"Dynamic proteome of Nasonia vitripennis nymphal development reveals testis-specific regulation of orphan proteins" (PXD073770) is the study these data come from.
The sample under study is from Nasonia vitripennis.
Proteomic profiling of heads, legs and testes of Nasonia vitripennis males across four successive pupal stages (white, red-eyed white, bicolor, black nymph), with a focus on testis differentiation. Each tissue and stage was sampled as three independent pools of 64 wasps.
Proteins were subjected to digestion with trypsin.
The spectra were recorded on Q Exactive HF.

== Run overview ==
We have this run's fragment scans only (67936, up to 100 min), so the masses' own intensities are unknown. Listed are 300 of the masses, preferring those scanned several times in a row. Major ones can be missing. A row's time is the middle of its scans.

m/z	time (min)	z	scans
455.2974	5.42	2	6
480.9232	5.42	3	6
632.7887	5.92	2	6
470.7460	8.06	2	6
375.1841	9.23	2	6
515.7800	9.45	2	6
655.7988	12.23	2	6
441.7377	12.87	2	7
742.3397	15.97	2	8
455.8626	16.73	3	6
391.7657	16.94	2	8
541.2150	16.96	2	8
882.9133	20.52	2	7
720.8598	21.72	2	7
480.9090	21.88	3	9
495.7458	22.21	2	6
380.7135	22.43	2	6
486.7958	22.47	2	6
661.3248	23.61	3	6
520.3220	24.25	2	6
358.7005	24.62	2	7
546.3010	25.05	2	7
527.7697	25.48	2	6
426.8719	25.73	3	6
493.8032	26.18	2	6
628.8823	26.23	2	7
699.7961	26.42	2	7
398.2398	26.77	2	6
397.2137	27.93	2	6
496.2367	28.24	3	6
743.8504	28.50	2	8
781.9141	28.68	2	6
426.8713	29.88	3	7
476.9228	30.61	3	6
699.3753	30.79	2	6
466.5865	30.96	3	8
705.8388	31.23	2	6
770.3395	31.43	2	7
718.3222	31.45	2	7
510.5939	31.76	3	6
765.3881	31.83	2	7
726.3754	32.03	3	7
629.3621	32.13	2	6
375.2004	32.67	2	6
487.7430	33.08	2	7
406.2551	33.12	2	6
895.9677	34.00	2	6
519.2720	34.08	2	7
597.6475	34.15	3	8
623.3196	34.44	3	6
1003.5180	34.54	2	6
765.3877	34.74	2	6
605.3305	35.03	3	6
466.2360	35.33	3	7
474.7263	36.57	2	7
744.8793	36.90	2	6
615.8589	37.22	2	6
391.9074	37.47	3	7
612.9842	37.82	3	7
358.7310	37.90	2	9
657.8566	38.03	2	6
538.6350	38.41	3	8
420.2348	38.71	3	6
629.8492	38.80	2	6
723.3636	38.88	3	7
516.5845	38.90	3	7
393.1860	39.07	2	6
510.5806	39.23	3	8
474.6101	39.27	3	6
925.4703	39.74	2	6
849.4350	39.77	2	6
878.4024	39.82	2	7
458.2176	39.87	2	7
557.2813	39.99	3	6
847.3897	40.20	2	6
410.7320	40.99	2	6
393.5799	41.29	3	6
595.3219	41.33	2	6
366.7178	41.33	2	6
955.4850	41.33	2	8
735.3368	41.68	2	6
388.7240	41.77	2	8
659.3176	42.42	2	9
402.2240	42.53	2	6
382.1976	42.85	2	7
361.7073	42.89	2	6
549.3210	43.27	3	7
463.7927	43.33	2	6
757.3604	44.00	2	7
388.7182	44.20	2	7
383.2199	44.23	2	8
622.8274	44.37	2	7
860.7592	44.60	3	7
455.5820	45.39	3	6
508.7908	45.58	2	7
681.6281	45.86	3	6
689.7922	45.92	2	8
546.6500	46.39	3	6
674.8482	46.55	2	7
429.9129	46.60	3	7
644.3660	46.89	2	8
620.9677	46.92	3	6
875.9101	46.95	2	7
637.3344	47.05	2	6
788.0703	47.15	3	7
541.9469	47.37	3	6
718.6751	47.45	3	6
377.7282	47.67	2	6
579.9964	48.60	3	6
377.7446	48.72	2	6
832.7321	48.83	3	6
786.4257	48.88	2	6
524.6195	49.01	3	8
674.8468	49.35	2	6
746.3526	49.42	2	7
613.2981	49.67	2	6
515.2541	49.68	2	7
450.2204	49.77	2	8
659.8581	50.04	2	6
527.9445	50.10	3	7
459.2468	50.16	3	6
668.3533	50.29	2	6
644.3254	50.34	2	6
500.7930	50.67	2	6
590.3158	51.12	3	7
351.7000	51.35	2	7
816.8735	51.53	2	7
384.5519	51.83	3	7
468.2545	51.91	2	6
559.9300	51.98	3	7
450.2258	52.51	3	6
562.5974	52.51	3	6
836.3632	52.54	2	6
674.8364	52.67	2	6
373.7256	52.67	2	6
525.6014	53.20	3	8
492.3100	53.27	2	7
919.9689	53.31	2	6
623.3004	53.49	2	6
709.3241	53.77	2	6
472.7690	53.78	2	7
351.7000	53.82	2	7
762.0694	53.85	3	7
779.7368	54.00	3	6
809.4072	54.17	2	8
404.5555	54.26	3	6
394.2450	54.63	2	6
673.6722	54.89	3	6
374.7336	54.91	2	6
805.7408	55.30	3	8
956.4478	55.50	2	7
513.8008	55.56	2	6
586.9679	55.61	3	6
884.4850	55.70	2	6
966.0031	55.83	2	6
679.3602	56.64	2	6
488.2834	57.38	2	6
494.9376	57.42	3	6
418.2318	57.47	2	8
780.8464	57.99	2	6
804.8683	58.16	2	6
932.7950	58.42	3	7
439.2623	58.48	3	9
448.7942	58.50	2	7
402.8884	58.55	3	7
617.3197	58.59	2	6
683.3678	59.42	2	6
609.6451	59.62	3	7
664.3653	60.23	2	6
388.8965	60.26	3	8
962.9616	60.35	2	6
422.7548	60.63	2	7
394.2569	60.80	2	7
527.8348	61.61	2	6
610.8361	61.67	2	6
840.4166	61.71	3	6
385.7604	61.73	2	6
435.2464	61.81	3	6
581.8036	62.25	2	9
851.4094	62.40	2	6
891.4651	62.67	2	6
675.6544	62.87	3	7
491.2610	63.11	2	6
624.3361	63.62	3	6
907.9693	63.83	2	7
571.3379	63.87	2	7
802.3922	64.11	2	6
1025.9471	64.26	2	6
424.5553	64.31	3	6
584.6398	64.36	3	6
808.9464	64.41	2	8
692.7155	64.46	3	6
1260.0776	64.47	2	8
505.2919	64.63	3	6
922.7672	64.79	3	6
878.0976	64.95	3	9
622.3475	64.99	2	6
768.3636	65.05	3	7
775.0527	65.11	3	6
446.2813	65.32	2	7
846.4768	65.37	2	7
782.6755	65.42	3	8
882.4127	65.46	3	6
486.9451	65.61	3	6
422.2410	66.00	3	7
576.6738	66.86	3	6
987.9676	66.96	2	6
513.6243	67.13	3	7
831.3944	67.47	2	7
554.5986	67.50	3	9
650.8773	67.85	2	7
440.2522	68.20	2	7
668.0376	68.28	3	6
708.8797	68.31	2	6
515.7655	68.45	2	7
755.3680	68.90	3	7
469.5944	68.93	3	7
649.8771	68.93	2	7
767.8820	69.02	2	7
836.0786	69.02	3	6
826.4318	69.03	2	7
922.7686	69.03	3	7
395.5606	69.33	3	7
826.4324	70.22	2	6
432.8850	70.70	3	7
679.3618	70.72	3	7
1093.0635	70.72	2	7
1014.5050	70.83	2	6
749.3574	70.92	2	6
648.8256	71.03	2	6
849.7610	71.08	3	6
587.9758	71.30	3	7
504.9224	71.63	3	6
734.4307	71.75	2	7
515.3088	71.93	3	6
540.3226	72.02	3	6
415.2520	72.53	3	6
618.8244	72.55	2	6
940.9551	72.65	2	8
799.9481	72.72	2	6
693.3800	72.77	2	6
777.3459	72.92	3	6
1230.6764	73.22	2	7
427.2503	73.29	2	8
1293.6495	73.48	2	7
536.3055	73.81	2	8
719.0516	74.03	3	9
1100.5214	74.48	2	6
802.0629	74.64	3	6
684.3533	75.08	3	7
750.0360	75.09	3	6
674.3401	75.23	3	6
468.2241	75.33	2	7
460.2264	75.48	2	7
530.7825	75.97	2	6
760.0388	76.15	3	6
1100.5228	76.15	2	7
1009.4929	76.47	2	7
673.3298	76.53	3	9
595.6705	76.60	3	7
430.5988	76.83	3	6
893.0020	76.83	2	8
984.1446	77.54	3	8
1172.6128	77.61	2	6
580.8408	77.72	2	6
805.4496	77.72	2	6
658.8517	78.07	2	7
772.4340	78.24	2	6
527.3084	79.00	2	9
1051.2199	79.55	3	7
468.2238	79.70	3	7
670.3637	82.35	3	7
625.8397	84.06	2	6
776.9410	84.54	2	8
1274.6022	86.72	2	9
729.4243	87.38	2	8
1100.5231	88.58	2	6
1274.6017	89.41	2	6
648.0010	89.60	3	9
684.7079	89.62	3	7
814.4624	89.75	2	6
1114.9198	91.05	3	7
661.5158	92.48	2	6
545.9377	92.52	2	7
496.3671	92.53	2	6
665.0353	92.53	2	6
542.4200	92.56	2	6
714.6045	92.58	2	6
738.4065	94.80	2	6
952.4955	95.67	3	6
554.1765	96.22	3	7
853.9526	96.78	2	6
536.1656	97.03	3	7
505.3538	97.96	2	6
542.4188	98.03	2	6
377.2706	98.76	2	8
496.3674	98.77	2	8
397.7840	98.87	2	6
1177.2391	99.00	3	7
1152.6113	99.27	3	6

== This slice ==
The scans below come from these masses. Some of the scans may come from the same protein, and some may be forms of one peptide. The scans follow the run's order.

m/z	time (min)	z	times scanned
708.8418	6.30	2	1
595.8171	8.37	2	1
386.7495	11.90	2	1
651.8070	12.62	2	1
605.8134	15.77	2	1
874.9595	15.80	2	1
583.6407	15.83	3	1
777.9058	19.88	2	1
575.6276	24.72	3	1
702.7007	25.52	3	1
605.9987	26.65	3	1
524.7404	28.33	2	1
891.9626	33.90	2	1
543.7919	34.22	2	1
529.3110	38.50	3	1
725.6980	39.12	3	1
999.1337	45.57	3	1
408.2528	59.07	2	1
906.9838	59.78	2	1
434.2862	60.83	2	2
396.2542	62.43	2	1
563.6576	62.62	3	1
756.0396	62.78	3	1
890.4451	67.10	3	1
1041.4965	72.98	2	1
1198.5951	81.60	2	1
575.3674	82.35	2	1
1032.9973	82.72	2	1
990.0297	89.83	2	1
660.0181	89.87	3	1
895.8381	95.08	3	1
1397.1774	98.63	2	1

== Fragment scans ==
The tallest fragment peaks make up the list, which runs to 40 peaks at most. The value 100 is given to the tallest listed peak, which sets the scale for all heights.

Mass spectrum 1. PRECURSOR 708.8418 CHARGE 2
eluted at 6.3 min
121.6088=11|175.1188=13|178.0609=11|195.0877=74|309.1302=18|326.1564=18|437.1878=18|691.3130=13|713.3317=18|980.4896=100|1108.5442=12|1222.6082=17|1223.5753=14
Proposed sequence: GHNQPAVHQGTDR
Probability correct: 0.90
Source protein: Dihydroorotase (A0A7M7QJ80)
Matched peaks:
* 980.4896 = y9+
* 195.0877 = b2+
* 437.1878 = b4+
* 309.1302 = b3+
* 713.3317 = y6+
* 175.1188 = y1+
* 1108.5442 = y10+

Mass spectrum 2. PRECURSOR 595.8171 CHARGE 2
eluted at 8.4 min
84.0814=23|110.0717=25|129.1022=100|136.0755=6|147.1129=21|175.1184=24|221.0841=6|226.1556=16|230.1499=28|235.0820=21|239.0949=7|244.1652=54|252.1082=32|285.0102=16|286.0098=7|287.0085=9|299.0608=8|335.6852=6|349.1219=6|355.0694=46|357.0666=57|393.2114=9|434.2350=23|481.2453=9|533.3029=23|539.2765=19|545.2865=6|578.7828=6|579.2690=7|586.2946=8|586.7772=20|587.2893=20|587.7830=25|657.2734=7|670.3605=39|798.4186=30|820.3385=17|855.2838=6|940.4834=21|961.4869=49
Proposed sequence: TKYQHVTGTR
Probability correct: 0.99
Source protein: Peptidase M3A/M3B catalytic domain-containing protein (100119769, A0A7M7ITI4)
Matched peaks:
* 961.4869 = y8+
* 670.3605 = y6+
* 798.4186 = y7+
* 230.1499 = b2+
* 110.0717 = immonium H
* 175.1184 = y1+
* 533.3029 = y5+
* 84.0814 = immonium K-NH3
* 434.2350 = y4+
* 393.2114 = b3+
* 481.2453 = y8++
* 136.0755 = immonium Y
* 335.6852 = y6++
* 545.2865 = y9++

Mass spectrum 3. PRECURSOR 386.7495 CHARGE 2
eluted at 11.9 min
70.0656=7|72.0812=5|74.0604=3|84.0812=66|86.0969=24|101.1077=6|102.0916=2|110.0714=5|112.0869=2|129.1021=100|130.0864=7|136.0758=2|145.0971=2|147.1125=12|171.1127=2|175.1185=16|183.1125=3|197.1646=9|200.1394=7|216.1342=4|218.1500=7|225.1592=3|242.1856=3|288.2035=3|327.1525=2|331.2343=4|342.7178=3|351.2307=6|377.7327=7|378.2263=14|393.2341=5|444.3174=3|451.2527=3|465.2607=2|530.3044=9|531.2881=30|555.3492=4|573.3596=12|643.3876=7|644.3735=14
Proposed sequence: AKEILAK
Probability correct: 0.90
Matched peaks:
* 129.1021 = y1-H2O+
* 84.0812 = immonium K-NH3
* 86.0969 = immonium L/I
* 573.3596 = y5+
* 147.1125 = y1+
* 218.1500 = y2+
* 200.1394 = b2+
* 130.0864 = y1-NH3+
* 101.1077 = immonium K
* 351.2307 = y6++
* 331.2343 = y3+
* 555.3492 = b5+
* 444.3174 = y4+
* 342.7178 = y6-NH3++
* 183.1125 = b2-NH3+

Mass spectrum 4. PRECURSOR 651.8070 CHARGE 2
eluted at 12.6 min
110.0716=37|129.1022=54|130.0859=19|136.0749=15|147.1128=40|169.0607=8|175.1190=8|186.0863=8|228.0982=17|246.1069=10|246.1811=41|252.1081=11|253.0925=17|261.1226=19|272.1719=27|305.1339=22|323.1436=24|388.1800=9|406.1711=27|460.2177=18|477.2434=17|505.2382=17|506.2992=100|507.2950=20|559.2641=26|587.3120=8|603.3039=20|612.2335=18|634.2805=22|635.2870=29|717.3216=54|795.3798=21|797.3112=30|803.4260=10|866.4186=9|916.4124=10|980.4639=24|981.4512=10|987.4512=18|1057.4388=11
Proposed sequence: GQHNASSDPYVK
Probability correct: 0.99
Source protein: C2 domain-containing protein (100115120, A0A7M7LIU3)
Matched peaks:
* 506.2992 = y4+
* 129.1022 = y1-H2O+
* 246.1811 = y2+
* 147.1128 = y1+
* 110.0716 = immonium H
* 797.3112 = b8+
* 559.2641 = y10++
* 323.1436 = b3+
* 980.4639 = y9+
* 305.1339 = b3-H2O+
* 795.3798 = y7+
* 603.3039 = y5-H2O+
* 130.0859 = y1-NH3+
* 261.1226 = int(PY)
* 228.0982 = int(ASS-H2O)
* 136.0749 = immonium Y
* 1057.4388 = b10+
* 252.1081 = int(HN)
* 246.1069 = int(ASS)
* 866.4186 = y8+
* 169.0607 = b2-NH3+
* 186.0863 = b2+

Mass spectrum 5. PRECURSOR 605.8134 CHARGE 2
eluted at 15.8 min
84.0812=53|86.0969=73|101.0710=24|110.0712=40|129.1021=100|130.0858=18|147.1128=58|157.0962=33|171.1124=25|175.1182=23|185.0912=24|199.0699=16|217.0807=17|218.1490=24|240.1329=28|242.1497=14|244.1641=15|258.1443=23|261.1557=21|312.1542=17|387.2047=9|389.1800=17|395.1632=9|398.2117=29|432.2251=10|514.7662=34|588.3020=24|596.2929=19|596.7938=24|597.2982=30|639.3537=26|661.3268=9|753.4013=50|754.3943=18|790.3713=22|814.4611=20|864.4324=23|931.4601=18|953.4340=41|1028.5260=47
Proposed sequence: ESLQNGALHNK
Probability correct: 0.99
Source protein: 3-dehydrosphinganine reductase (A0A7M7Q502)
Matched peaks:
* 129.1021 = y1-H2O+
* 86.0969 = immonium L/I
* 147.1128 = y1+
* 84.0812 = immonium K-NH3
* 753.4013 = y7+
* 110.0712 = immonium H
* 597.2982 = precursor-NH3++
* 398.2117 = y3+
* 639.3537 = y6+
* 101.0710 = immonium Q
* 864.4324 = y8-NH3+
* 261.1557 = y2+
* 130.0858 = y1-NH3+
* 217.0807 = b2+
* 312.1542 = b3-H2O+
* 199.0699 = b2-H2O+
* 242.1497 = int(GAL)

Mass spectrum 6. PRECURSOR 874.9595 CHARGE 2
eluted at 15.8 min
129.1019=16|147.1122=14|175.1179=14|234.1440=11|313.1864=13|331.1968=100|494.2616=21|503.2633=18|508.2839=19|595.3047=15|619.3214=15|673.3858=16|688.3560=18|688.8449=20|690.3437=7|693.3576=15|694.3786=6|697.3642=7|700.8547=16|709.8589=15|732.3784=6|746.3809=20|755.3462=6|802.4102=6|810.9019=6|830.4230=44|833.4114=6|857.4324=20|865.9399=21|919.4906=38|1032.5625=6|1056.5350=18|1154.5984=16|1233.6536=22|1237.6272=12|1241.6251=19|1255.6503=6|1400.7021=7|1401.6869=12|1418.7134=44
Proposed sequence: KELHGQHPQVTYPSK
Probability correct: 0.99
Source protein: Cleavage and polyadenylation specificity factor subunit 6 (A0A7M7GAM9)
Matched peaks:
* 331.1968 = y3+
* 1418.7134 = b12+
* 830.4230 = b7+
* 919.4906 = y8+
* 494.2616 = y4+
* 865.9399 = precursor-H2O++
* 746.3809 = y13++
* 508.2839 = b4+
* 1241.6251 = y11+
* 1056.5350 = y9+
* 1154.5984 = b10+
* 129.1019 = y1-H2O+
* 700.8547 = b12-H2O++
* 595.3047 = y5+
* 693.3576 = b6+
* 709.8589 = b12++
* 619.3214 = b11-H2O++
* 147.1122 = y1+
* 313.1864 = y3-H2O+
* 1401.6869 = b12-NH3+
* 1237.6272 = b11-H2O+
* 234.1440 = y2+
* 1400.7021 = b12-H2O+
* 810.9019 = y14++
* 694.3786 = y6+
* 1255.6503 = b11+

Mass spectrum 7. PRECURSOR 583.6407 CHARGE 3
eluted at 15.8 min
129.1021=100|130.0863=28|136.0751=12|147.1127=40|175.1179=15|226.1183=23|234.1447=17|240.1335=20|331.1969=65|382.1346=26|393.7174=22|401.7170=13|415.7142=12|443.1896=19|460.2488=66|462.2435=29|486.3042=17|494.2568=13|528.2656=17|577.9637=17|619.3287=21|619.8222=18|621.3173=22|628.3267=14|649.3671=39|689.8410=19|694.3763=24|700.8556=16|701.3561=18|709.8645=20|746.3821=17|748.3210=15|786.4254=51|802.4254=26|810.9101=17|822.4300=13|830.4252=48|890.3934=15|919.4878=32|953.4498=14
Same neutral mass as scan 6, at another charge and at about the same time. Recurring here: scan 6's y1+, y2+, y3+, y4+, y6+, y8+, y13++ and y14++.
Proposed sequence: KELHGQHPQVTYPSK
Probability correct: 0.99
Source protein: Cleavage and polyadenylation specificity factor subunit 6 (A0A7M7GAM9)
Matched peaks:
* 129.1021 = y1-H2O+
* 460.2488 = y8++
* 331.1969 = y3+
* 830.4252 = b7+
* 147.1127 = y1+
* 919.4878 = y8+
* 462.2435 = int(HPQV)
* 130.0863 = y1-NH3+
* 802.4254 = a7+
* 694.3763 = y6+
* 226.1183 = int(PQ)
* 621.3173 = y11++
* 619.3287 = b11-H2O++
* 709.8645 = b12++
* 240.1335 = b2-H2O+
* 689.8410 = y12++
* 619.8222 = b11-NH3++
* 701.3561 = b12-NH3++
* 577.9637 = precursor-NH3+++
* 528.2656 = b9++
* 234.1447 = y2+
* 746.3821 = y13++
* 810.9101 = y14++
* 700.8556 = b12-H2O++
* 628.3267 = b11++
* 494.2568 = y4+
* 822.4300 = y7+
* 136.0751 = immonium Y
* 415.7142 = b7++

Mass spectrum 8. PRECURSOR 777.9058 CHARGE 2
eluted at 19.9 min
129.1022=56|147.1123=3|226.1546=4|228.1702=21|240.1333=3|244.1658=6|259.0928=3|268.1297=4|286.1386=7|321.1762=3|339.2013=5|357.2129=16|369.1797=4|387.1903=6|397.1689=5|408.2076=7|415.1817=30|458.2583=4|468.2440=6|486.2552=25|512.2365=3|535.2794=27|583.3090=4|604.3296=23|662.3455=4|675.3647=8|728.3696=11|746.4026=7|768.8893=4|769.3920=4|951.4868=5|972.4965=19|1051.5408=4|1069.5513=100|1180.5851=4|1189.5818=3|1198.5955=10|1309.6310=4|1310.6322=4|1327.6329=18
Proposed sequence: VKEEPPEAAPVSSSK
Probability correct: 0.99
Source protein: Cleavage and polyadenylation specificity factor subunit 6 (A0A7M7GAM9)
Matched peaks:
* 1069.5513 = y11+
* 129.1022 = y1-H2O+
* 535.2794 = y11++
* 486.2552 = b4+
* 604.3296 = y6+
* 228.1702 = b2+
* 972.4965 = y10+
* 1327.6329 = y13+
* 357.2129 = b3+
* 728.3696 = y14++
* 1198.5955 = y12+
* 675.3647 = y7+
* 408.2076 = y4+
* 746.4026 = y8+
* 468.2440 = b4-H2O+
* 339.2013 = b3-H2O+
* 1180.5851 = y12-H2O+
* 458.2583 = a4+
* 769.3920 = precursor-NH3++
* 1051.5408 = y11-H2O+
* 583.3090 = b5+
* 1310.6322 = y13-H2O+ isotope
* 1309.6310 = y13-H2O+
* 662.3455 = b6-H2O+
* 321.1762 = y3+
* 147.1123 = y1+
* 240.1333 = int(AAP)
* 259.0928 = int(EE)

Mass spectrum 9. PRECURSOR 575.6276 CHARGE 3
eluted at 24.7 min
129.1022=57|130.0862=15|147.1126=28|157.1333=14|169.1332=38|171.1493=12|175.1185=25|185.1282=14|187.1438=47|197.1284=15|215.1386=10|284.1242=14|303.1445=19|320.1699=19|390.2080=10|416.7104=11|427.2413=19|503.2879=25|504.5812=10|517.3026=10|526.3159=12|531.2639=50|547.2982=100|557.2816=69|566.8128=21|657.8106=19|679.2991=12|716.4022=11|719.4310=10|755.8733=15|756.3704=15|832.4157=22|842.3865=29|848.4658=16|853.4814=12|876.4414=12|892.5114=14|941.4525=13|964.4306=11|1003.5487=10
Proposed sequence: TIPVSTNAVSNNSHQR
Probability correct: 0.90
Source protein: Wiskott-Aldrich syndrome protein (100124250, A0A7M7TB20)
Matched peaks:
* 187.1438 = a2+
* 842.3865 = y7+
* 175.1185 = y1+
* 657.8106 = y12++
* 756.3704 = y14++ isotope
* 197.1284 = b2-H2O+
* 755.8733 = y14++
* 941.4525 = y8+
* 215.1386 = b2+

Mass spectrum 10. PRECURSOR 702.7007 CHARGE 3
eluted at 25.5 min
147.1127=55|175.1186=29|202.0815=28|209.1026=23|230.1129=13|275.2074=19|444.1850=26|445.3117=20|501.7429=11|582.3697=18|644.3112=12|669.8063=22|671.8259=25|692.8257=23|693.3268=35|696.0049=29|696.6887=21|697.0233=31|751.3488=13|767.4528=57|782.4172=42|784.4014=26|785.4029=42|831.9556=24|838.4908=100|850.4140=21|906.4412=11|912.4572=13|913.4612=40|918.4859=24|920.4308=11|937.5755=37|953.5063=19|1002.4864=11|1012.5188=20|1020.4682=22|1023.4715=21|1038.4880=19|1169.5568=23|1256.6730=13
Proposed sequence: NSNQVHAVSTMVAGQHGIKK
Probability correct: 0.99
Source protein: L-lactate dehydrogenase (100118743, A0A7M7G2H1)
Matched peaks:
* 838.4908 = y8+
* 767.4528 = y7+
* 147.1127 = y1+
* 782.4172 = y15++
* 697.0233 = precursor-NH3+++
* 202.0815 = b2+
* 444.1850 = b4+
* 831.9556 = y16++
* 209.1026 = int(HA)
* 1020.4682 = b10-H2O+
* 696.6887 = precursor-H2O+++
* 850.4140 = b8+
* 445.3117 = y4+
* 1038.4880 = b10+
* 275.2074 = y2+
* 582.3697 = y5+
* 1256.6730 = y12+
* 751.3488 = b7+
* 920.4308 = b9-NH3+

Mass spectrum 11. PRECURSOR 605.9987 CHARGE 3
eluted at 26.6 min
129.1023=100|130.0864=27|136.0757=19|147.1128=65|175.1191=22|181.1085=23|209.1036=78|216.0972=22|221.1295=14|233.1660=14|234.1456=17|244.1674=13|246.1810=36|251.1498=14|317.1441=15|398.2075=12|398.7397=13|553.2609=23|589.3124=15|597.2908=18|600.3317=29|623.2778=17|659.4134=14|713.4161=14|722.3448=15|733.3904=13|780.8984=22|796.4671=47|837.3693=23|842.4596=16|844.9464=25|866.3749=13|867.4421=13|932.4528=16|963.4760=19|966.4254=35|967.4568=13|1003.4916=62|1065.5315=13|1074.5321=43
Proposed sequence: KQETLIELQDNKTQK
Probability correct: 0.90
Source protein: t-SNARE coiled-coil homology domain-containing protein (100122560, A0A7M7HD58)
Matched peaks:
* 129.1023 = y1-H2O+
* 147.1128 = y1+
* 600.3317 = b5+
* 130.0864 = y1-NH3+
* 842.4596 = b7+
* 713.4161 = b6+
* 733.3904 = y6+

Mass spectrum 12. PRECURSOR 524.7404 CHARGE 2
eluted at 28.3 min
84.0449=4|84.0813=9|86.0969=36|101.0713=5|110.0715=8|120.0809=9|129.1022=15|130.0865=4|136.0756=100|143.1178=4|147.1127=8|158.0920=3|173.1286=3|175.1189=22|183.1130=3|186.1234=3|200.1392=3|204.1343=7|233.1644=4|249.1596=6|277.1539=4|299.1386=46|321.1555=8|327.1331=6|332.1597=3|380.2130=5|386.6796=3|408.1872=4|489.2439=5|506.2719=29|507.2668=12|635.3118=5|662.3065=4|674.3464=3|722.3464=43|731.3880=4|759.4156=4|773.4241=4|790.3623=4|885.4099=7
Proposed sequence: YYSEPYAR
Probability correct: 0.99
Source protein: Cleavage and polyadenylation specificity factor subunit 6 (A0A7M7GAM9)
Matched peaks:
* 136.0756 = immonium Y
* 299.1386 = a2+
* 722.3464 = y6+
* 506.2719 = y4+
* 175.1189 = y1+
* 885.4099 = y7+
* 327.1331 = b2+
* 489.2439 = y4-NH3+
* 635.3118 = y5+
* 84.0449 = immonium E-H2O
* 158.0920 = y1-NH3+
* 332.1597 = int(PYA)

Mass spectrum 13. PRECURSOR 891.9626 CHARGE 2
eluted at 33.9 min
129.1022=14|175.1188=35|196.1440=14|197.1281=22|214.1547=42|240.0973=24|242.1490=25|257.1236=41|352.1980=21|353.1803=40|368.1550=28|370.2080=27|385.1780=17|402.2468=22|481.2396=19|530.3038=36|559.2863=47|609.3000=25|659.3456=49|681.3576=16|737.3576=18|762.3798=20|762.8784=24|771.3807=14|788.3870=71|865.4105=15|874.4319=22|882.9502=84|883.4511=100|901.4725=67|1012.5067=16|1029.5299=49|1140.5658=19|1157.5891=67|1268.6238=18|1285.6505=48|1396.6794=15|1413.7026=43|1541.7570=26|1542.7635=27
Proposed sequence: QIQQQQQLEEQNIR
Probability correct: 0.99
Source protein: t-SNARE coiled-coil homology domain-containing protein (100122560, A0A7M7HD58)
Matched peaks:
* 883.4511 = precursor-NH3++
* 882.9502 = precursor-H2O++
* 788.3870 = y6+
* 901.4725 = y7+
* 1157.5891 = y9+
* 659.3456 = y5+
* 1029.5299 = y8+
* 1285.6505 = y10+
* 1413.7026 = y11+
* 214.1547 = a2+
* 257.1236 = int(QQ)
* 353.1803 = b3-NH3+
* 530.3038 = y4+
* 175.1188 = y1+
* 370.2080 = b3+
* 1542.7635 = y12+ isotope
* 1541.7570 = y12+
* 242.1490 = b2+
* 609.3000 = b5-NH3+
* 762.8784 = y12-NH3++
* 402.2468 = y3+
* 352.1980 = b3-H2O+
* 762.3798 = y12-H2O++
* 1140.5658 = y9-NH3+
* 481.2396 = b4-NH3+
* 1268.6238 = y10-NH3+
* 737.3576 = b6-NH3+
* 1012.5067 = y8-NH3+
* 865.4105 = b7-NH3+
* 1396.6794 = y11-NH3+
* 771.3807 = y12++

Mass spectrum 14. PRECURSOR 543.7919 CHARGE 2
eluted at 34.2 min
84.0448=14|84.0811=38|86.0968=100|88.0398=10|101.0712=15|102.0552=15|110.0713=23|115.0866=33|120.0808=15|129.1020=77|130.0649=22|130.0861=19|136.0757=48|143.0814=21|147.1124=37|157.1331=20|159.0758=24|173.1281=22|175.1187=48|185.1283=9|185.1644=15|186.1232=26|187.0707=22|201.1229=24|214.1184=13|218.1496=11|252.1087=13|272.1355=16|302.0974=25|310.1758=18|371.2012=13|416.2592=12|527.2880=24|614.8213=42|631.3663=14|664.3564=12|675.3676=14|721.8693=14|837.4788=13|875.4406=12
Proposed sequence: NPSISLQEAK
Probability correct: 0.90
Source protein: Uncharacterized protein (A0A7M7J117)
Matched peaks:
* 86.0968 = immonium L/I
* 129.1020 = y1-H2O+
* 84.0811 = immonium K-NH3
* 147.1124 = y1+
* 201.1229 = y2-NH3+
* 130.0861 = y1-NH3+
* 101.0712 = immonium Q
* 102.0552 = immonium E
* 84.0448 = immonium E-H2O
* 675.3676 = y6+
* 218.1496 = y2+

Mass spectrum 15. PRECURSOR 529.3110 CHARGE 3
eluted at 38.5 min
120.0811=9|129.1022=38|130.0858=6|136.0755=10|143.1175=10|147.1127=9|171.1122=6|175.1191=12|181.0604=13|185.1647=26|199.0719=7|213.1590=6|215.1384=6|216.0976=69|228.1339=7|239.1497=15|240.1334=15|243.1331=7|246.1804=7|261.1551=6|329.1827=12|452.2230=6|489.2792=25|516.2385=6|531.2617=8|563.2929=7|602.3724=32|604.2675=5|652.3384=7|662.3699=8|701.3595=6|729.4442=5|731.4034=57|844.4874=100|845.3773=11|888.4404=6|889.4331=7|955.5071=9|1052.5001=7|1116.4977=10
Proposed sequence: QKLTEKELELLNK
Probability correct: 0.90
Source protein: L-lactate dehydrogenase (100118743, A0A7M7G2H1)
Matched peaks:
* 129.1022 = y1-H2O+
* 239.1497 = b2-H2O+
* 240.1334 = b2-NH3+
* 120.0811 = b2-H2O++
* 147.1127 = y1+
* 130.0858 = y1-NH3+
* 261.1551 = y2+
* 729.4442 = y6+
Likely also present: SQLELSQVR, charge 2, m/z 530.29; its peaks: y1+ 175.1191, b2+ 216.0976, b3+ 329.1827, y4+ 489.2792, y6+ 731.4034, y7+ 844.4874

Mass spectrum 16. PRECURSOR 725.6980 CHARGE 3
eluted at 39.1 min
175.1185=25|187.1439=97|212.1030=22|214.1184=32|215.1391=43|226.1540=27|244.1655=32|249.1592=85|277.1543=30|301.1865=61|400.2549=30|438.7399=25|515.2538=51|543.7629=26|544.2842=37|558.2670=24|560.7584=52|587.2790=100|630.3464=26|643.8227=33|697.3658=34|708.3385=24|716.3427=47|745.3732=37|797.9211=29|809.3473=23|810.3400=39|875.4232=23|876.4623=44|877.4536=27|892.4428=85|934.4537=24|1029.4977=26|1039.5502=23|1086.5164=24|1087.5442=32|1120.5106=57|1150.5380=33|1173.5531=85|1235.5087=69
Proposed sequence: LPPGGGPPGM(ox)GPGPGGPPQQGPPR
Probability correct: 0.60
Source protein: Cleavage and polyadenylation specificity factor subunit 6 (A0A7M7GAM9), if the peptide is right
Matched peaks:
* 876.4623 = y8+
* 544.2842 = y11++
* 1087.5442 = y11+
* 175.1185 = y1+
* 438.7399 = y8++
* 934.4537 = b11+
Likely also present: YLSGHFDTEVGPK, charge 2, m/z 725.36; its peaks: y2+ 244.1655, b2+ 277.1543, y3+ 301.1865, y4+ 400.2549, b5+ 558.2670, y6+ 630.3464, y7+ 745.3732, y8+ 892.4428, y9+ 1029.4977, y10+ 1086.5164, y11+ 1173.5531

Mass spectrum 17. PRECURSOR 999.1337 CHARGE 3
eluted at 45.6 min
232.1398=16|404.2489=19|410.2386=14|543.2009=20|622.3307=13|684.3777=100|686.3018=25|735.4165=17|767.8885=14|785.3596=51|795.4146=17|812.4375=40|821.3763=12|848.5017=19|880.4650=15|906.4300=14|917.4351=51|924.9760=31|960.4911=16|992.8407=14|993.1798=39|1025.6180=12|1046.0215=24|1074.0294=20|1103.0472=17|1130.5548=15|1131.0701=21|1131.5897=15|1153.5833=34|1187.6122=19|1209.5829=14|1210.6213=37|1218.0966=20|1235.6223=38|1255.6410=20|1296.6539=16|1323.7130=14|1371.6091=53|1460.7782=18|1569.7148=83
Proposed sequence: ETSNEETNGNAPYHQLGNNIQPNQIGR
Probability correct: 0.90
Source protein: Cleavage and polyadenylation specificity factor subunit 6 (A0A7M7GAM9)
Matched peaks:
* 684.3777 = y6+
* 812.4375 = y7+
* 1210.6213 = y11+
* 1153.5833 = y21++
* 924.9760 = y16++
* 1046.0215 = y19++
* 543.2009 = b5-H2O+
* 1218.0966 = y22++
* 795.4146 = y7-NH3+
* 1103.0472 = y20++
* 232.1398 = y2+
* 960.4911 = y17++
* 1323.7130 = y12+
* 1209.5829 = y22-NH3++

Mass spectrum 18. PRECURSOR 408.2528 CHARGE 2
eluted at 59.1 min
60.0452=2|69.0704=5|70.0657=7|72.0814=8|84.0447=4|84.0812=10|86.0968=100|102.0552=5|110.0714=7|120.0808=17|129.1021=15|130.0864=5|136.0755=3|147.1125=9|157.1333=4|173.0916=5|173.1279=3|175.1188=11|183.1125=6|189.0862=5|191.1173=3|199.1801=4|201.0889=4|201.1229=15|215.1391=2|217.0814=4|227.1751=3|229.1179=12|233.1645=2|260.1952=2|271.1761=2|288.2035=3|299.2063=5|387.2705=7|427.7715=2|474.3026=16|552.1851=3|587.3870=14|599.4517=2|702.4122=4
Proposed sequence: LDLSVIR
Probability correct: 0.99
Source protein: U6 snRNA-associated Sm-like protein LSm8 (100120678, A0A7M7G5N2)
Matched peaks:
* 86.0968 = immonium L/I
* 474.3026 = y4+
* 201.1229 = a2+
* 587.3870 = y5+
* 229.1179 = b2+
* 175.1188 = y1+
* 72.0814 = immonium V
* 387.2705 = y3+
* 702.4122 = y6+
* 288.2035 = y2+
* 271.1761 = y2-NH3+
* 60.0452 = immonium S

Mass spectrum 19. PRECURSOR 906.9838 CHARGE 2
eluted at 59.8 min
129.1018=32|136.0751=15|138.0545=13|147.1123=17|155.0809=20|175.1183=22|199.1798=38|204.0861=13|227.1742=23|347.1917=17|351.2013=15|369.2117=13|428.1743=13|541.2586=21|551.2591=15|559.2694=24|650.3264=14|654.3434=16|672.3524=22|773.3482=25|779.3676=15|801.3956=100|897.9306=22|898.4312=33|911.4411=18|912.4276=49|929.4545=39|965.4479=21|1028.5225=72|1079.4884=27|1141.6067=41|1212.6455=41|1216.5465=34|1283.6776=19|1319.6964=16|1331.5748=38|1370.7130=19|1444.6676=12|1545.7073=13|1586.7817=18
Proposed sequence: LISESAALVQPEEVAEK
Probability correct: 0.99
Source protein: 3-dehydrosphinganine reductase (A0A7M7Q502)
Matched peaks:
* 801.3956 = y7+
* 1028.5225 = y9+
* 912.4276 = y8-NH3+
* 1141.6067 = y10+
* 1212.6455 = y11+
* 929.4545 = y8+
* 199.1798 = a2+
* 129.1018 = y1-H2O+
* 227.1742 = b2+
* 672.3524 = b7+
* 1283.6776 = y12+
* 1370.7130 = y13+
* 1586.7817 = y15+
* 911.4411 = y8-H2O+
* 347.1917 = y3+
* 147.1123 = y1+
* 654.3434 = b7-H2O+

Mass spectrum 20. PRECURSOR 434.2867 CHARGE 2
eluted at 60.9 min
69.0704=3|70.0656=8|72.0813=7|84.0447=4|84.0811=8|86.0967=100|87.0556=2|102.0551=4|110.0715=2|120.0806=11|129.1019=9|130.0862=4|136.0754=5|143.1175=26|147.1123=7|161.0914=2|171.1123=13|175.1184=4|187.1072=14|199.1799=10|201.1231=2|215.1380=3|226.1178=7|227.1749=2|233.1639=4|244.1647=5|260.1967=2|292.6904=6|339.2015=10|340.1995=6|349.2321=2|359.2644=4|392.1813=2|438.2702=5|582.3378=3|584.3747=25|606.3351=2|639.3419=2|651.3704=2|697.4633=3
Proposed sequence: GIIPQLVK
Probability correct: 0.99
Source protein: L-lactate dehydrogenase (100118743, A0A7M7G2H1)
Matched peaks:
* 86.0967 = immonium L/I
* 143.1175 = a2+
* 584.3747 = y5+
* 171.1123 = b2+
* 199.1799 = int(II-CO)
* 339.2015 = int(IPQ)
* 129.1019 = y1-H2O+
* 70.0656 = immonium P
* 84.0811 = immonium K-NH3
* 72.0813 = immonium V
* 226.1178 = int(PQ)
* 147.1123 = y1+
* 292.6904 = y5++
* 438.2702 = int(PQLV)
* 244.1647 = y4++
* 359.2644 = y3+
* 84.0447 = immonium Q-NH3
* 130.0862 = y1-NH3+
* 697.4633 = y6+
* 227.1749 = int(II)
* 349.2321 = y6++

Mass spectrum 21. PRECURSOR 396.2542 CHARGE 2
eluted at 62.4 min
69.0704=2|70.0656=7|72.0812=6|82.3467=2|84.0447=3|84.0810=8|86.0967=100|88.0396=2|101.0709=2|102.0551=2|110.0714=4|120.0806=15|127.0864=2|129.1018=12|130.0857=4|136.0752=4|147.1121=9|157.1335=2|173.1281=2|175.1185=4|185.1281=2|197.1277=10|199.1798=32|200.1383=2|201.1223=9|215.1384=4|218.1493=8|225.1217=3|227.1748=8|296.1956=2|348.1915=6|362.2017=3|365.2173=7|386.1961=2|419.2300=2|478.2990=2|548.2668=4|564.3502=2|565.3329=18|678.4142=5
Proposed sequence: ILSLFAK
Probability correct: 0.98
Source protein: Peptidase M3A/M3B catalytic domain-containing protein (100119769, A0A7M7ITI4)
Matched peaks:
* 86.0967 = immonium L/I
* 199.1798 = a2+
* 565.3329 = y5+
* 120.0806 = immonium F
* 129.1018 = y1-H2O+
* 147.1121 = y1+
* 201.1223 = y2-NH3+
* 84.0810 = immonium K-NH3
* 218.1493 = y2+
* 227.1748 = b2+
* 365.2173 = y3+
* 348.1915 = y3-NH3+
* 678.4142 = y6+
* 130.0857 = y1-NH3+
* 419.2300 = int(SLFA)
* 478.2990 = y4+
* 296.1956 = b3-H2O+
* 200.1383 = y2-H2O+

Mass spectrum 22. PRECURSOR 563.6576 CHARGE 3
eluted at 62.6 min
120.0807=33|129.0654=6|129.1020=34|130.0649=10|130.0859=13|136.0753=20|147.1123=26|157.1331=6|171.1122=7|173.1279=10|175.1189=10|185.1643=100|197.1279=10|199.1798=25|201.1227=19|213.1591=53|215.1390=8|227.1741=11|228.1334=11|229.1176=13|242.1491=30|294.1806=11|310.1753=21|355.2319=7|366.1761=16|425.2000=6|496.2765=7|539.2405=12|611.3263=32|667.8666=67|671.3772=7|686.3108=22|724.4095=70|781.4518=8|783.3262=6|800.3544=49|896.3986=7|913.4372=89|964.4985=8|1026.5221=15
Proposed sequence: GAILITRPELETTFK
Probability correct: 0.99
Source protein: Uncharacterized protein (A0A7M7J117)
Matched peaks:
* 724.4095 = y12++
* 667.8666 = y11++
* 129.1020 = y1-H2O+
* 120.0807 = immonium F
* 611.3263 = y10++
* 242.1491 = b3+
* 147.1123 = y1+
* 130.0859 = y1-NH3+
* 294.1806 = y2+
* 964.4985 = y8+
* 355.2319 = b4+
* 496.2765 = y4+
* 129.0654 = b2+
Likely also present: VLLNFNDYK, charge 2, m/z 563.30; its peaks: b2+ 213.1591, y2+ 310.1753, y3+ 425.2000, y4+ 539.2405, y5+ 686.3108, y6+ 800.3544, y7+ 913.4372, y8+ 1026.5221

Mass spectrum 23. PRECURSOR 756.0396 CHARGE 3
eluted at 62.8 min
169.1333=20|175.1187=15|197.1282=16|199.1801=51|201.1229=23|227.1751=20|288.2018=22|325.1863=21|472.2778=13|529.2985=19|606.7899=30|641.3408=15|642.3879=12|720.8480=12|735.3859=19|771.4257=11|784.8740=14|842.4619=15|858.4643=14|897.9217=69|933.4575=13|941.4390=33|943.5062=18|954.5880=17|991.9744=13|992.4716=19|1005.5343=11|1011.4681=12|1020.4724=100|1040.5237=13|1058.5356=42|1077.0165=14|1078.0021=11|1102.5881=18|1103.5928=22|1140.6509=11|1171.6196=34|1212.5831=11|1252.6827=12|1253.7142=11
Proposed sequence: ILGTSPEQIDGAENRFEFSR
Probability correct: 0.90
Source protein: Dihydroorotase (A0A7M7QJ80)
Matched peaks:
* 1020.4724 = y18++
* 897.9217 = y15++
* 199.1801 = a2+
* 941.4390 = y16++
* 606.7899 = y10++
* 227.1751 = b2+
* 175.1187 = y1+
* 784.8740 = y13++
* 1077.0165 = y19++
* 472.2778 = b5+
* 1011.4681 = y18-H2O++
* 720.8480 = y12++
* 1212.5831 = y10+

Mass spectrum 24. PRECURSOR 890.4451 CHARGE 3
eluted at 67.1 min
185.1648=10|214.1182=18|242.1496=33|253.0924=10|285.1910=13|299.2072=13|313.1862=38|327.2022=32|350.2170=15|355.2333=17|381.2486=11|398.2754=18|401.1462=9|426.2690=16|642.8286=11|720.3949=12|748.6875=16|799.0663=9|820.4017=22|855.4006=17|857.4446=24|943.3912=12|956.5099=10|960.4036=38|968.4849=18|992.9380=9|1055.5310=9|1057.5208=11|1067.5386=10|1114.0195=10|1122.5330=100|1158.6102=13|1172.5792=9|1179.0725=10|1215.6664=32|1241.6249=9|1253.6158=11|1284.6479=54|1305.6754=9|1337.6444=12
Proposed sequence: VAAALPGMDSTENKPPEDMQEVVLK
Probability correct: 0.60
Source protein: Rab6 (A0A7M7G5U7), if the peptide is right
Matched peaks:
* 1122.5330 = y20++
* 1284.6479 = y11+
* 313.1862 = b4+
* 242.1496 = b3+
* 327.2022 = int(AAAL)
* 398.2754 = a5+
* 214.1182 = int(AAA)
* 426.2690 = b5+
* 285.1910 = a4+
* 642.8286 = y11++
* 1114.0195 = y20-NH3++
* 1179.0725 = y21++
* 401.1462 = int(PGMD)
Likely also present: VIHDNFEIVEGLM(ox)TTVHATTATQK, charge 3, m/z 891.12; its peaks: b3+ 350.2170, b7+ 855.4006, y8+ 857.4446, y9+ 956.5099, b8+ 968.4849, y11+ 1158.6102, b11+ 1253.6158

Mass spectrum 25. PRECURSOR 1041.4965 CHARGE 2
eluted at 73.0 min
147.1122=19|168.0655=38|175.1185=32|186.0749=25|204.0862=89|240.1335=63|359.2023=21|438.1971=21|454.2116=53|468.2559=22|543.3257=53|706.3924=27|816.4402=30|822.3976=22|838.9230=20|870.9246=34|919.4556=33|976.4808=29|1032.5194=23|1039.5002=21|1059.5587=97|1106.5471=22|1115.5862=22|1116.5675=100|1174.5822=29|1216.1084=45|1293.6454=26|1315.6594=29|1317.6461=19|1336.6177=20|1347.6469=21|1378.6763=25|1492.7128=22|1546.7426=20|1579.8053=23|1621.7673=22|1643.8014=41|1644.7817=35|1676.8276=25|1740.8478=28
Proposed sequence: ADGPPPPLSEQEIEEIM(ox)GR picked at isotope +1
Probability correct: 0.85
Source protein: Cleavage and polyadenylation specificity factor subunit 6 (A0A7M7GAM9)
Matched peaks:
* 1643.8014 = y14+
* 870.9246 = y15++
* 919.4556 = y16++
* 175.1185 = y1+
* 1740.8478 = y15+
* 1579.8053 = y14-CH4SO+
* 822.3976 = y14++
* 438.1971 = b5+
* 838.9230 = y15-CH4SO++
* 1336.6177 = y11+
* 1546.7426 = y13+

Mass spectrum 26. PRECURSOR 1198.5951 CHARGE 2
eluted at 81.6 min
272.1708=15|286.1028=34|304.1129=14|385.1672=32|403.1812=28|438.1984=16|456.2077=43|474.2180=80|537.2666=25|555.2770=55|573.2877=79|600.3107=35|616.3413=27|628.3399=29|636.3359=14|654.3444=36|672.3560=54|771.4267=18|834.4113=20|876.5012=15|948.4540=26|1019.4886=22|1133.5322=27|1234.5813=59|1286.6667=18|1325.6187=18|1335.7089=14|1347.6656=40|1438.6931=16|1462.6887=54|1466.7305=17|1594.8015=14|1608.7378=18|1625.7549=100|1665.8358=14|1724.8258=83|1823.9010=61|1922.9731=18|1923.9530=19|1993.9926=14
Proposed sequence: DSTVAVVVYDITNANSFHQTSK
Probability correct: 0.99
Source protein: Rab6 (A0A7M7G5U7)
Matched peaks:
* 1625.7549 = y14+
* 1724.8258 = y15+
* 474.2180 = b5+
* 573.2877 = b6+
* 1823.9010 = y16+
* 1234.5813 = y11+
* 555.2770 = b6-H2O+
* 672.3560 = b7+
* 1462.6887 = y13+
* 456.2077 = b5-H2O+
* 1347.6656 = y12+
* 654.3444 = b7-H2O+
* 600.3107 = y5+
* 286.1028 = b3-H2O+
* 385.1672 = b4-H2O+
* 403.1812 = b4+
* 1133.5322 = y10+
* 948.4540 = y8+
* 1019.4886 = y9+
* 834.4113 = y7+
* 1922.9731 = y17+
* 771.4267 = b8+
* 1608.7378 = y14-NH3+
* 304.1129 = b3+
* 1993.9926 = y18+

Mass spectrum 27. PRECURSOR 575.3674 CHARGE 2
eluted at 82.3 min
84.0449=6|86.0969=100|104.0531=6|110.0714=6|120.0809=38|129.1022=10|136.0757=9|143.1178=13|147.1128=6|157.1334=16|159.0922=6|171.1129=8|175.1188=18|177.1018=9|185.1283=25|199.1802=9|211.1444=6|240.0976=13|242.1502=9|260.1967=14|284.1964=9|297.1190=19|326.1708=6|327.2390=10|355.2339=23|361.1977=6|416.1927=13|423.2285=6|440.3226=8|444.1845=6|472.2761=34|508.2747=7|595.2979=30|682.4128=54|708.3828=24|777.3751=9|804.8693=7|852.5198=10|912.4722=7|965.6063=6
Proposed sequence: LALGIPLPDIK
Probability correct: 0.99
Source protein: Dihydroorotase (A0A7M7QJ80)
Matched peaks:
* 86.0969 = immonium L/I
* 682.4128 = y6+
* 472.2761 = y4+
* 185.1283 = b2+
* 355.2339 = b4+
* 157.1334 = a2+
* 260.1967 = y2+
* 143.1178 = int(LG-CO)
* 129.1022 = y1-H2O+
* 327.2390 = a4+
* 852.5198 = y8+
* 242.1502 = int(ALG)
* 284.1964 = int(LGI)
* 171.1129 = int(LG)
* 326.1708 = int(LPD)
* 211.1444 = int(IP)
* 147.1128 = y1+
* 965.6063 = y9+

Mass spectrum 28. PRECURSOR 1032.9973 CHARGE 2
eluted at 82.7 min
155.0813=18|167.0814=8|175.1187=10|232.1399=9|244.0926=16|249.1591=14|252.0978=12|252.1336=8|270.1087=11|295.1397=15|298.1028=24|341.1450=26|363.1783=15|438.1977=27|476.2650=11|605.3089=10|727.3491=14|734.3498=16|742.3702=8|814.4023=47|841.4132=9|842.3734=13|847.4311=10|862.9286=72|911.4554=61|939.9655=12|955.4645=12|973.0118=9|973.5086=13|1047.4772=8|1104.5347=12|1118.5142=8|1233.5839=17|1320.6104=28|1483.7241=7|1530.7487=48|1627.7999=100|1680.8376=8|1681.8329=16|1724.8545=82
Proposed sequence: ADGPPPPLSEQEIEEIMGR
Probability correct: 0.99
Source protein: Cleavage and polyadenylation specificity factor subunit 6 (A0A7M7GAM9)
Matched peaks:
* 1627.7999 = y14+
* 1724.8545 = y15+
* 862.9286 = y15++
* 911.4554 = y16++
* 1530.7487 = y13+
* 814.4023 = y14++
* 1320.6104 = y11+
* 438.1977 = b5+
* 341.1450 = b4+
* 155.0813 = int(GP)
* 1233.5839 = y10+
* 734.3498 = y6+
* 244.0926 = b3+
* 363.1783 = y3+
* 939.9655 = y17++
* 1104.5347 = y9+
* 270.1087 = int(DGP)
* 476.2650 = y4+
* 605.3089 = y5+
* 175.1187 = y1+
* 847.4311 = y7+
* 232.1399 = y2+
* 252.1336 = int(GPP)

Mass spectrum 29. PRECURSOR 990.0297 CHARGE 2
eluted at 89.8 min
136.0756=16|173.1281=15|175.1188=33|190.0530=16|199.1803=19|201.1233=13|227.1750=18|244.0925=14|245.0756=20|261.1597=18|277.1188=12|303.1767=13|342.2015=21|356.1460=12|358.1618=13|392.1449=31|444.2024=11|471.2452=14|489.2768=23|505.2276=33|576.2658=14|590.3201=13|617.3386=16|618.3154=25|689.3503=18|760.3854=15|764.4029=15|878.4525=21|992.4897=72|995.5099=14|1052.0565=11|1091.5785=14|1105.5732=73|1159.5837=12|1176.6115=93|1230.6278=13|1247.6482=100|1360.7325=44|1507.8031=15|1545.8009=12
Proposed sequence: LLDEFLAALNNFQSVQR picked at isotope +1
Probability correct: 0.99
Source protein: t-SNARE coiled-coil homology domain-containing protein (100122560, A0A7M7HD58)
Matched peaks:
* 1247.6482 = y11+
* 1176.6115 = y10+
* 1105.5732 = y9+
* 992.4897 = y8+
* 1360.7325 = y12+
* 505.2276 = int(LDEF)
* 175.1188 = y1+
* 392.1449 = int(DEF)
* 618.3154 = b5+
* 489.2768 = y4+
* 878.4525 = y7+
* 342.2015 = b3+
* 245.0756 = int(DE)
* 199.1803 = a2+
* 227.1750 = b2+
* 261.1597 = int(FL)
* 617.3386 = y5+
* 764.4029 = y6+
* 1507.8031 = y13+
* 471.2452 = b4+
* 590.3201 = a5+
* 303.1767 = y2+
* 358.1618 = int(LDE)
* 1230.6278 = y11-NH3+
* 1159.5837 = y10-NH3+
* 277.1188 = int(EF)

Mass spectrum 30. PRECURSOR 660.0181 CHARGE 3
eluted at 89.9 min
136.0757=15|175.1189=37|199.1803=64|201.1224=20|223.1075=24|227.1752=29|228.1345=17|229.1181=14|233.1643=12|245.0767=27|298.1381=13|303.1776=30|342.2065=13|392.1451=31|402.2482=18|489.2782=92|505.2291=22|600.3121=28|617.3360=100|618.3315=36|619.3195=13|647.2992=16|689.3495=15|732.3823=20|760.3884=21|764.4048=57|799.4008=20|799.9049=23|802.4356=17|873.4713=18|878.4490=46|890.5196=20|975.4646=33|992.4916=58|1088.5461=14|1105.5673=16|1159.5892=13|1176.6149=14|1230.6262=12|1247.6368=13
Proposed sequence: LLDEFLAALNNFQSVQR
Probability correct: 0.99
Source protein: t-SNARE coiled-coil homology domain-containing protein (100122560, A0A7M7HD58)
Matched peaks:
* 617.3360 = y5+
* 489.2782 = y4+
* 199.1803 = a2+
* 992.4916 = y8+
* 764.4048 = y6+
* 878.4490 = y7+
* 175.1189 = y1+
* 975.4646 = y8-NH3+
* 392.1451 = int(DEF)
* 303.1776 = y2+
* 227.1752 = b2+
* 245.0767 = int(DE)
* 505.2291 = int(LDEF)
* 201.1224 = int(LD-CO)
* 873.4713 = b8+
* 402.2482 = y3+
* 802.4356 = b7+
* 228.1345 = int(LN)
* 1105.5673 = y9+
* 229.1181 = int(LD)
* 1088.5461 = y9-NH3+
* 1176.6149 = y10+
* 1159.5892 = y10-NH3+
* 342.2065 = b3+
* 1230.6262 = y11-NH3+

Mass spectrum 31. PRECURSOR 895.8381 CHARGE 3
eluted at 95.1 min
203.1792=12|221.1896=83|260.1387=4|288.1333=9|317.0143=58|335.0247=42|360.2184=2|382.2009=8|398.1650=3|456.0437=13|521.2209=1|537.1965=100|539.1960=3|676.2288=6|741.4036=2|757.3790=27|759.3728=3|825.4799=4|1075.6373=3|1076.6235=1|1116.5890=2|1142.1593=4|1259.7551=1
Proposed sequence: not identified

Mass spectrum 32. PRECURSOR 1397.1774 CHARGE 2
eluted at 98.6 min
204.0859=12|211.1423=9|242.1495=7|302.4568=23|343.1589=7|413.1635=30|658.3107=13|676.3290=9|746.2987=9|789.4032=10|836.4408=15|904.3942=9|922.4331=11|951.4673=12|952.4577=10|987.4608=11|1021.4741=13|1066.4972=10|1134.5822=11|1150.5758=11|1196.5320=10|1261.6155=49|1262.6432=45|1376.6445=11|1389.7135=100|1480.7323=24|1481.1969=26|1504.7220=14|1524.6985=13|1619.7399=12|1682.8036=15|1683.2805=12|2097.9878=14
Proposed sequence: none found

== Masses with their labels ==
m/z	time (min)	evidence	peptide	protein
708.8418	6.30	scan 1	GHNQPAVHQGTDR	Dihydroorotase (A0A7M7QJ80)
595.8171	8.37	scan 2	TKYQHVTGTR	Peptidase M3A/M3B catalytic domain-containing protein (A0A7M7ITI4)
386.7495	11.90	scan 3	AKEILAK	-
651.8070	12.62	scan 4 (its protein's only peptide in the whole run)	GQHNASSDPYVK	C2 domain-containing protein (A0A7M7LIU3) (rests on one peptide)
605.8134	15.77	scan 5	ESLQNGALHNK	3-dehydrosphinganine reductase (A0A7M7Q502)
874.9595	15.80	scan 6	KELHGQHPQVTYPSK	Cleavage and polyadenylation specificity factor subunit 6 (A0A7M7GAM9)
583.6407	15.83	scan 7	KELHGQHPQVTYPSK	Cleavage and polyadenylation specificity factor subunit 6 (A0A7M7GAM9)
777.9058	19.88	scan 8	VKEEPPEAAPVSSSK	Cleavage and polyadenylation specificity factor subunit 6 (A0A7M7GAM9)
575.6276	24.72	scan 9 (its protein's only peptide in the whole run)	TIPVSTNAVSNNSHQR	Wiskott-Aldrich syndrome protein (A0A7M7TB20) (rests on one peptide)
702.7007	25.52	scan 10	NSNQVHAVSTMVAGQHGIKK	L-lactate dehydrogenase (A0A7M7G2H1)
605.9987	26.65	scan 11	KQETLIELQDNKTQK	t-SNARE coiled-coil homology domain-containing protein (A0A7M7HD58)
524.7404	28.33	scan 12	YYSEPYAR	Cleavage and polyadenylation specificity factor subunit 6 (A0A7M7GAM9)
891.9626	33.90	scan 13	QIQQQQQLEEQNIR	t-SNARE coiled-coil homology domain-containing protein (A0A7M7HD58)
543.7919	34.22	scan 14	NPSISLQEAK	Uncharacterized protein (A0A7M7J117)
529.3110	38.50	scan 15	QKLTEKELELLNK	L-lactate dehydrogenase (A0A7M7G2H1)
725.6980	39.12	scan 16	LPPGGGPPGM(ox)GPGPGGPPQQGPPR (uncertain)	Cleavage and polyadenylation specificity factor subunit 6 (A0A7M7GAM9), if the peptide is right
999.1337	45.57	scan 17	ETSNEETNGNAPYHQLGNNIQPNQIGR	Cleavage and polyadenylation specificity factor subunit 6 (A0A7M7GAM9)
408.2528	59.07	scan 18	LDLSVIR	U6 snRNA-associated Sm-like protein LSm8 (A0A7M7G5N2)
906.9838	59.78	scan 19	LISESAALVQPEEVAEK	3-dehydrosphinganine reductase (A0A7M7Q502)
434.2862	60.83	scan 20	GIIPQLVK	L-lactate dehydrogenase (A0A7M7G2H1)
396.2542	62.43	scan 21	ILSLFAK	Peptidase M3A/M3B catalytic domain-containing protein (A0A7M7ITI4)
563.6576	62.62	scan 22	GAILITRPELETTFK	Uncharacterized protein (A0A7M7J117)
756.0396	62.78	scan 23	ILGTSPEQIDGAENRFEFSR	Dihydroorotase (A0A7M7QJ80)
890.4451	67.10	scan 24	VAAALPGMDSTENKPPEDMQEVVLK (uncertain)	Rab6 (A0A7M7G5U7), if the peptide is right
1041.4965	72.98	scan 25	ADGPPPPLSEQEIEEIM(ox)GR picked at isotope +1	Cleavage and polyadenylation specificity factor subunit 6 (A0A7M7GAM9)
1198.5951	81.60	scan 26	DSTVAVVVYDITNANSFHQTSK	Rab6 (A0A7M7G5U7)
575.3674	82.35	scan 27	LALGIPLPDIK	Dihydroorotase (A0A7M7QJ80)
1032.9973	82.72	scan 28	ADGPPPPLSEQEIEEIMGR	Cleavage and polyadenylation specificity factor subunit 6 (A0A7M7GAM9)
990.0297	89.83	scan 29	LLDEFLAALNNFQSVQR picked at isotope +1	t-SNARE coiled-coil homology domain-containing protein (A0A7M7HD58)
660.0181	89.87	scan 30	LLDEFLAALNNFQSVQR	t-SNARE coiled-coil homology domain-containing protein (A0A7M7HD58)
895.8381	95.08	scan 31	unknown	-
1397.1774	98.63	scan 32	unknown	-

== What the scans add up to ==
- Scans 1, 23 and 27: 3 peptides of Dihydroorotase (A0A7M7QJ80). These scans cover residues 288-300, 719-729 and 1045-1064 of its 2247 residues.
- Scans 2 and 21: 2 peptides of Peptidase M3A/M3B catalytic domain-containing protein (100119769, A0A7M7ITI4). These scans cover residues 488-497 and 519-525 of its 693 residues.
- Scans 5 and 19: 2 peptides of 3-dehydrosphinganine reductase (A0A7M7Q502). These scans cover residues 51-61 and 266-282 of its 358 residues.
- Scans 6, 7, 8, 12, 17, 25 and 28: 5 peptides of Cleavage and polyadenylation specificity factor subunit 6 (A0A7M7GAM9). These scans cover residues 59-85, 153-167, 494-512, 638-645 and 679-693 of its 748 residues. Scan 16 may belong here too.
- Scans 10, 15 and 20: 3 peptides of L-lactate dehydrogenase (100118743, A0A7M7G2H1). These scans cover residues 119-126, 266-285 and 306-318 of its 332 residues.
- Scans 11, 13, 29 and 30: 3 peptides of t-SNARE coiled-coil homology domain-containing protein (100122560, A0A7M7HD58). These scans cover residues 106-122 and 148-176 of its 272 residues.
- Scans 14 and 22: 2 peptides of Uncharacterized protein (A0A7M7J117). These scans cover residues 5-14 and 276-290 of its 344 residues.